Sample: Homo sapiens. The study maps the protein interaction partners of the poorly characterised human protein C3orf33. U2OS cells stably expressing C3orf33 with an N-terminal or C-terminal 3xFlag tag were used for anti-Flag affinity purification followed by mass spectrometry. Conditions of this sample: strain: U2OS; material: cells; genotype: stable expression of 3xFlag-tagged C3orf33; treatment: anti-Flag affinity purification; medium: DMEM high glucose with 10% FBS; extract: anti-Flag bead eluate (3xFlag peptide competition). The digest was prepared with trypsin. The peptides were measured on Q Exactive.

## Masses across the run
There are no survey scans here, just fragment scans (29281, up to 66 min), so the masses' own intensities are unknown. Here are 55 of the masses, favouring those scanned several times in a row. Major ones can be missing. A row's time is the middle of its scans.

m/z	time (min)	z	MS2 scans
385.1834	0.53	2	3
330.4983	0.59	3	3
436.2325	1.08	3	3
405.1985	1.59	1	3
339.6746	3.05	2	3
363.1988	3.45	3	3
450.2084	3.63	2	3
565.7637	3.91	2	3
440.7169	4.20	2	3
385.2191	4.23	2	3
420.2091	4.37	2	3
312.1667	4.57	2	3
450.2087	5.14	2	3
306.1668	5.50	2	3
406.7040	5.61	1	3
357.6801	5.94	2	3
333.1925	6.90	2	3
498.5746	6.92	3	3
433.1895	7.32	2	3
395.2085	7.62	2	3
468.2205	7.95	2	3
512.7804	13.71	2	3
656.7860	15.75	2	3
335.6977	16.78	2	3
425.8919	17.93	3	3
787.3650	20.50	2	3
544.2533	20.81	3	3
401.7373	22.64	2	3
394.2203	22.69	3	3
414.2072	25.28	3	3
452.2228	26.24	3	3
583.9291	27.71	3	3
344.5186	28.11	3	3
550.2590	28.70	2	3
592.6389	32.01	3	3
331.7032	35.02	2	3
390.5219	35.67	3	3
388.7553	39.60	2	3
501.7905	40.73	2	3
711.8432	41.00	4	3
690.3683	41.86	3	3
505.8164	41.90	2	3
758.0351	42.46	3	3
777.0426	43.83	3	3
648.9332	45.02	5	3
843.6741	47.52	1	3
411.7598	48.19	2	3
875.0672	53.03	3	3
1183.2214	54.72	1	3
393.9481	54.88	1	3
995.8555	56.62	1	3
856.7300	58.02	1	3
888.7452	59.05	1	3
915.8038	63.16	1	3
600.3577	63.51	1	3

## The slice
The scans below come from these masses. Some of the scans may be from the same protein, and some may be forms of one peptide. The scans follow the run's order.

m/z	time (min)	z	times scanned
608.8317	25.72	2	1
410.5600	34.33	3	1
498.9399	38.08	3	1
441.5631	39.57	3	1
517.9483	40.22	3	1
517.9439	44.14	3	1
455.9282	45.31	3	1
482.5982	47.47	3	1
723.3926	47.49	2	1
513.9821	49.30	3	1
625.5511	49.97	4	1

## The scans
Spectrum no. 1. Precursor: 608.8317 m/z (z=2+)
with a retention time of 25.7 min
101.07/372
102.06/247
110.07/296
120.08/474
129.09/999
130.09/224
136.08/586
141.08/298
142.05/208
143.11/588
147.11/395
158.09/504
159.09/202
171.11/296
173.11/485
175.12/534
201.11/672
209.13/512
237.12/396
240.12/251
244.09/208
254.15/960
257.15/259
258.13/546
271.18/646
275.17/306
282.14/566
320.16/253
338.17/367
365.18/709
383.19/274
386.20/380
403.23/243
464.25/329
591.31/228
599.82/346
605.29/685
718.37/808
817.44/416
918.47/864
Candidate: [Carbamidomethyl]-QLTVLSDQQK
Estimated probability: 0.35
Protein: Exportin-T (XPOT, O43592), if the peptide is right
Fragment annotation:
y1 147.11
y2 275.17
y3 403.23
y5 605.29
y6 718.37
y7 817.44
y1-NH3 130.09
y3-NH3 386.20
b2-NH3 282.14
b3-NH3 383.19
a1 158.09
a2 271.18
parent-H2O²⁺ 599.82
Q immonium 101.07

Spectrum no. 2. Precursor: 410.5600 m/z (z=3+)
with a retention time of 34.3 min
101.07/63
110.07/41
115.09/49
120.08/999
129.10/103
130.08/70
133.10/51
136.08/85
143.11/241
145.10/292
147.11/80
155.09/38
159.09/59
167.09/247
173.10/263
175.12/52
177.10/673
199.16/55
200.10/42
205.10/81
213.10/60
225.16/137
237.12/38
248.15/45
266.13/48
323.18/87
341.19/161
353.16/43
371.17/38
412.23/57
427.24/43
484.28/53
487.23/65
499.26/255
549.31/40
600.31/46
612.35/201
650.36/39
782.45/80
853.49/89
Candidate: GFTAAGILSAH[Carbamidomethyl]K
Estimated probability: 0.90
Protein: Pyrroline-5-carboxylate reductase 2 (PYCR2, Q96C36)
Fragment annotation:
y1 147.11
y2 341.19
y3 412.23
y4 499.26
y5 612.35
y7 782.45
y8 853.49
y8²⁺ 427.24
b2 205.10
y2-H2O 323.18
b6-H2O 487.23
b7-H2O 600.31
a2 177.10
internal AAG 200.10
internal AH[Carbamidomethyl] 266.13
internal SAH[Carbamidomethyl] 353.16
H immonium 110.07
F immonium 120.08

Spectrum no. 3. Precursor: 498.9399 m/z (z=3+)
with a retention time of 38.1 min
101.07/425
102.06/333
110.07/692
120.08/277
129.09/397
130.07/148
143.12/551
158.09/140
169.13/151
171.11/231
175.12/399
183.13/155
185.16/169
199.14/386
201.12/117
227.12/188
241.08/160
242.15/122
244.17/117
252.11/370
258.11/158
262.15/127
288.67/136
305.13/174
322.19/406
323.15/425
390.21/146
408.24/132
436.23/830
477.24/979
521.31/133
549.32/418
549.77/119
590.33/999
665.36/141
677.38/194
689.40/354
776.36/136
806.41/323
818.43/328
Candidate: HNALIQEVISQSR
Estimated probability: 0.99
Protein: Cullin-2 (CUL2, Q13617)
Fragment annotation:
y1 175.12
y2 262.15
y3 390.21
y4 477.24
y5 590.33
y6 689.40
y7 818.43
b2 252.11
b4 436.23
b6 677.38
b7 806.41
y1-NH3 158.09
b3-H2O 305.13
internal IS 201.12
internal IQ 242.15
internal QE 258.11
Q immonium 101.07
E immonium 102.06
H immonium 110.07

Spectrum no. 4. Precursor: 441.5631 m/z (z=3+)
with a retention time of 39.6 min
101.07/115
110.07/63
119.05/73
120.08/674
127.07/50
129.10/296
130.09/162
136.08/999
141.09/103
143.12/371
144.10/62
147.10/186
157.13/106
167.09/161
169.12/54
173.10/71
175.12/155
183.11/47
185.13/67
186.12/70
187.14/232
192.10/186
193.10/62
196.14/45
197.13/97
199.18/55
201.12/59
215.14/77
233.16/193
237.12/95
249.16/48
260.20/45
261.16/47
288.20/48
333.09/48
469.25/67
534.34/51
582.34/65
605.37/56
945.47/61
Candidate: YTLDTFLH[Carbamidomethyl]QK
Estimated probability: 0.40
Protein: A-kinase anchor protein 11 (AKAP11, Q9UKA4), if the peptide is right
Fragment annotation:
y3 469.25
y4 582.34
y7 945.47
y1-H2O 129.10
y1-NH3 130.09
a2 237.12
Q immonium 101.07
H immonium 110.07
F immonium 120.08
Y immonium 136.08

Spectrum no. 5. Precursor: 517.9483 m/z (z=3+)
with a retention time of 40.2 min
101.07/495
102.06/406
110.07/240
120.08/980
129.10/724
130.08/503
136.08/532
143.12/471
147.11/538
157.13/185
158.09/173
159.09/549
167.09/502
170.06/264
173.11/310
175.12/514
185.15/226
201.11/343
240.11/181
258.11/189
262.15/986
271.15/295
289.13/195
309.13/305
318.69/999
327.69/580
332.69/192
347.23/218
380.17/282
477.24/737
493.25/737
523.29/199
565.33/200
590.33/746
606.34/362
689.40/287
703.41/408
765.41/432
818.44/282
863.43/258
Against scan 3, this peptide measures about 57.03 Da heavier. The peaks in common include that scan's y1, y2, y4, y5, y6 and y7. Shifted by that mass: scan 3's b2 to 309.13, b4 to 493.25, b7 to 863.43.
Candidate: [Carbamidomethyl]-HNALIQEVISQSR
Estimated probability: 0.60
Other contenders: H[Carbamidomethyl]NALIQEVISQSR (0.15)
Positional isomers that this scan does not fully resolve.
Protein: Cullin-2 (CUL2, Q13617), if the peptide is right
Fragment annotation under the best match:
y1 175.12
y2 262.15
y4 477.24
y5 590.33
y6 689.40
y7 818.44
b2 309.13
b3 380.17
b4 493.25
b5 606.34
b7 863.43
y1-NH3 158.09
a1 167.09
Q immonium 101.07
E immonium 102.06
H immonium 110.07

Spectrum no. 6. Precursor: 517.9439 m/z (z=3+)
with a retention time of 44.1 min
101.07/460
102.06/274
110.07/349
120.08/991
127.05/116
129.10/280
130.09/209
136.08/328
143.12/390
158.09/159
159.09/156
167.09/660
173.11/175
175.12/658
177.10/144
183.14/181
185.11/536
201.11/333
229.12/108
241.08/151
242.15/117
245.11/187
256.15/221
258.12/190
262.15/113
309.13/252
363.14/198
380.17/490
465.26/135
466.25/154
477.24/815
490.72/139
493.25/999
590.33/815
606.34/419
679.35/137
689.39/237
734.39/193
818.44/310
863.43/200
Against scan 3, this peptide measures about 57.01 Da heavier. Recurring here: that scan's y1, y2, y4, y5, y6 and y7. Moved by the same mass: scan 3's b4 to 493.25, b6 to 734.39, b7 to 863.43.
Candidate: [Carbamidomethyl]-HNALIQEVISQSR
Estimated probability: 0.60
Other contenders: H[Carbamidomethyl]NALIQEVISQSR (0.15)
Positional isomers that this scan does not fully resolve.
Protein: Cullin-2 (CUL2, Q13617), if the peptide is right
Fragment annotation under the best match:
y1 175.12
y2 262.15
y4 477.24
y5 590.33
y6 689.39
y7 818.44
b2 309.13
b3 380.17
b4 493.25
b5 606.34
b6 734.39
b7 863.43
y1-NH3 158.09
b3-NH3 363.14
a1 167.09
a4 465.26
internal EV 229.12
internal IQ 242.15
Q immonium 101.07
E immonium 102.06
H immonium 110.07

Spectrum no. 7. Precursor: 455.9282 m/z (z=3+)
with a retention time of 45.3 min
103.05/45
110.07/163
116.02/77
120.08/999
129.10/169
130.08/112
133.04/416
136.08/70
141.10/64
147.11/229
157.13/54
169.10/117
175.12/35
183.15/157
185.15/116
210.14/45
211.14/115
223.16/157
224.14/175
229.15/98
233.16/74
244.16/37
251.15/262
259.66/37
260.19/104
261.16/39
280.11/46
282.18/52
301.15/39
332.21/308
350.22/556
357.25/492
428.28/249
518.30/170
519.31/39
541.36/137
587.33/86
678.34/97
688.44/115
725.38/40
Candidate: HIVPAC[Carbamidomethyl]FLAPLK
Estimated probability: 0.99
Protein: Exportin-T (XPOT, O43592)
Fragment annotation:
y1 147.11
y3 357.25
y4 428.28
y5 541.36
y6 688.44
b2 251.15
b3 350.22
b4²⁺ 224.14
b5 518.30
b5²⁺ 259.66
b6 678.34
y1-H2O 129.10
b3-H2O 332.21
a2 223.16
internal PA-CO 141.10
internal PA 169.10
internal PL-CO 183.15
internal PL 211.14
internal FL-CO 233.16
internal FL 261.16
internal LAP 282.18
H immonium 110.07
F immonium 120.08
C(cam) immonium 133.04

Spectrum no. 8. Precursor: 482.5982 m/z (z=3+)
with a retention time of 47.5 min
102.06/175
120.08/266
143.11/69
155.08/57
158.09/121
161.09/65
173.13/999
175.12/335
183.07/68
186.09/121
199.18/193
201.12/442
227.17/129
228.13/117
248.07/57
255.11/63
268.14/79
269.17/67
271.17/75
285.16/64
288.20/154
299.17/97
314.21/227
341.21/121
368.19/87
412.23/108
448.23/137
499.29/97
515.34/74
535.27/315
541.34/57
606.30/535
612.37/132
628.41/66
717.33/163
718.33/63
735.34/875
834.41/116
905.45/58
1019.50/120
Candidate: SLLINAVEASC[Carbamidomethyl]IR
Estimated probability: 0.99
Protein: Pyrroline-5-carboxylate reductase 2 (PYCR2, Q96C36) (or a close relative)
Fragment annotation:
y1 175.12
y2 288.20
y3 448.23
y4 535.27
y4²⁺ 268.14
y5 606.30
y6 735.34
y7 834.41
y8 905.45
y9 1019.50
b3 314.21
b5 541.34
b6 612.37
y1-NH3 158.09
y2-NH3 271.17
y6-H2O 717.33
y6-NH3 718.33
a2 173.13
internal IN 228.13
internal SC[Carbamidomethyl] 248.07
internal NAV 285.16
internal INA 299.17
E immonium 102.06

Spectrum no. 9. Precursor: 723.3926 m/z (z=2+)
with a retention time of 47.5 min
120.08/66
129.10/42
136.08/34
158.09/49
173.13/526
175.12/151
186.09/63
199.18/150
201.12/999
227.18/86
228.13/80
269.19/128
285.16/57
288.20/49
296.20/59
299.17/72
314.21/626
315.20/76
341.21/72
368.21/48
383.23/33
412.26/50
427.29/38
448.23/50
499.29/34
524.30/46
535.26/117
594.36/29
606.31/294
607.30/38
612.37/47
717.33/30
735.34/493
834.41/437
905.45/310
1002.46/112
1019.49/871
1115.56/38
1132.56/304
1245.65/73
The same neutral mass as scan 8, in a different charge state and at about the same time. Recurring here: that scan's y2, y3, y4, y5, y6, y7, y8 and y9.
Candidate: SLLINAVEASC[Carbamidomethyl]IR
Estimated probability: 0.99
Protein: Pyrroline-5-carboxylate reductase 2 (PYCR2, Q96C36) (or a close relative)
Fragment annotation:
y1 175.12
y2 288.20
y3 448.23
y4 535.26
y5 606.31
y6 735.34
y7 834.41
y8 905.45
y9 1019.49
y11 1245.65
b2 201.12
b3 314.21
b4 427.29
b6 612.37
y1-NH3 158.09
y6-H2O 717.33
y9-NH3 1002.46
b3-H2O 296.20
b5-NH3 524.30
b6-H2O 594.36
a2 173.13
internal NA 186.09
internal LL-CO 199.18
internal LL 227.18
internal IN 228.13
internal NAV 285.16
internal INA 299.17
internal LINA 412.26

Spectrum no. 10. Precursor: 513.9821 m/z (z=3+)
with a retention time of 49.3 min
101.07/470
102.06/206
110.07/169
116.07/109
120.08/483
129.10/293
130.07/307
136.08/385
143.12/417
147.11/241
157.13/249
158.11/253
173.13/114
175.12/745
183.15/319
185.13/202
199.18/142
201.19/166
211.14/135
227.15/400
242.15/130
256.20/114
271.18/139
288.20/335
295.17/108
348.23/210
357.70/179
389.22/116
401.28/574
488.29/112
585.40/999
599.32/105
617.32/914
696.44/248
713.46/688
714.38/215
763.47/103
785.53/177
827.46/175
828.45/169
Candidate: KLM[Oxidation]VEPLQAILIR
Estimated probability: 0.99
Protein: Cullin-2 (CUL2, Q13617)
Fragment annotation:
y1 175.12
y2 288.20
y3 401.28
y5 585.40
y6 713.46
b3 389.22
b4 488.29
b5 617.32
b6 714.38
b6²⁺ 357.70
b7 827.46
y2-NH3 271.18
y6-NH3 696.44
b5-H2O 599.32
b7-CH4SO 763.47
internal AI-CO 157.13
internal PL-CO 183.15
internal AI 185.13
internal PL 211.14
internal LQ 242.15
Q immonium 101.07
E immonium 102.06

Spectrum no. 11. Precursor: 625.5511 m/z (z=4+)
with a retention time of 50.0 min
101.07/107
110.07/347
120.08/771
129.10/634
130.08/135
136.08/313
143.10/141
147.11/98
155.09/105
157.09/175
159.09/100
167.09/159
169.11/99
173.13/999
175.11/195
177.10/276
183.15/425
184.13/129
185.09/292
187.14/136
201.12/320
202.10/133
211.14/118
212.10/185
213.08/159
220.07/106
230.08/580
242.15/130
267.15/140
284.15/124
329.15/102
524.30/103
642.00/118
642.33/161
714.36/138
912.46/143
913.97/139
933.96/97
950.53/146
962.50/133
Candidate: DNVC[Carbamidomethyl]SPGGATIHALH[Carbamidomethyl]FLESGGFR
Estimated probability: 0.20
Other contenders: DNVC[Carbamidomethyl]SPGGATIH[Carbamidomethyl]ALHFLESGGFR (0.20)
Positional isomers that this scan does not fully resolve.
Protein: Pyrroline-5-carboxylate reductase 2 (PYCR2, Q96C36), if the peptide is right
Fragment annotation under the best match:
y8 912.46
y12²⁺ 714.36
y17²⁺ 913.97
y18²⁺ 962.50
y18³⁺ 642.00
b2 230.08
b3 329.15
H immonium 110.07
F immonium 120.08
y18³⁺ 13C 642.33

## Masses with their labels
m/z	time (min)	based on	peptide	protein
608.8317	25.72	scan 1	[Carbamidomethyl]-QLTVLSDQQK (only a guess)	XPOT, if the peptide is right
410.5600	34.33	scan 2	GFTAAGILSAH[Carbamidomethyl]K	PYCR2
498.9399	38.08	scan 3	HNALIQEVISQSR	CUL2
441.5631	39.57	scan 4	YTLDTFLH[Carbamidomethyl]QK (only a guess)	AKAP11, if the peptide is right
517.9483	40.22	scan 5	[Carbamidomethyl]-HNALIQEVISQSR (uncertain)	CUL2, if the peptide is right
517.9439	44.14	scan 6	[Carbamidomethyl]-HNALIQEVISQSR (uncertain)	CUL2, if the peptide is right
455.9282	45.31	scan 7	HIVPAC[Carbamidomethyl]FLAPLK	XPOT
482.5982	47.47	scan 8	SLLINAVEASC[Carbamidomethyl]IR	PYCR2 (or a close relative)
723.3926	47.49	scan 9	SLLINAVEASC[Carbamidomethyl]IR	PYCR2 (or a close relative)
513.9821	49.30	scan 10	KLM[Oxidation]VEPLQAILIR	CUL2
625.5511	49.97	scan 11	DNVC[Carbamidomethyl]SPGGATIHALH[Carbamidomethyl]FLESGGFR (only a guess)	PYCR2, if the peptide is right

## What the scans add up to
- Scans 2, 8 and 9: 2 peptides of Pyrroline-5-carboxylate reductase 2 (PYCR2, Q96C36). These scans cover residues 18-29 and 252-264 of its 320 residues. 1 of the peptides could also come from a close relative. Scan 11 may belong here too.
- Scans 3 and 10: 2 peptides of Cullin-2 (CUL2, Q13617). These scans cover residues 149-161 and 696-708 of its 745 residues. Scans 5 and 6 may belong here too.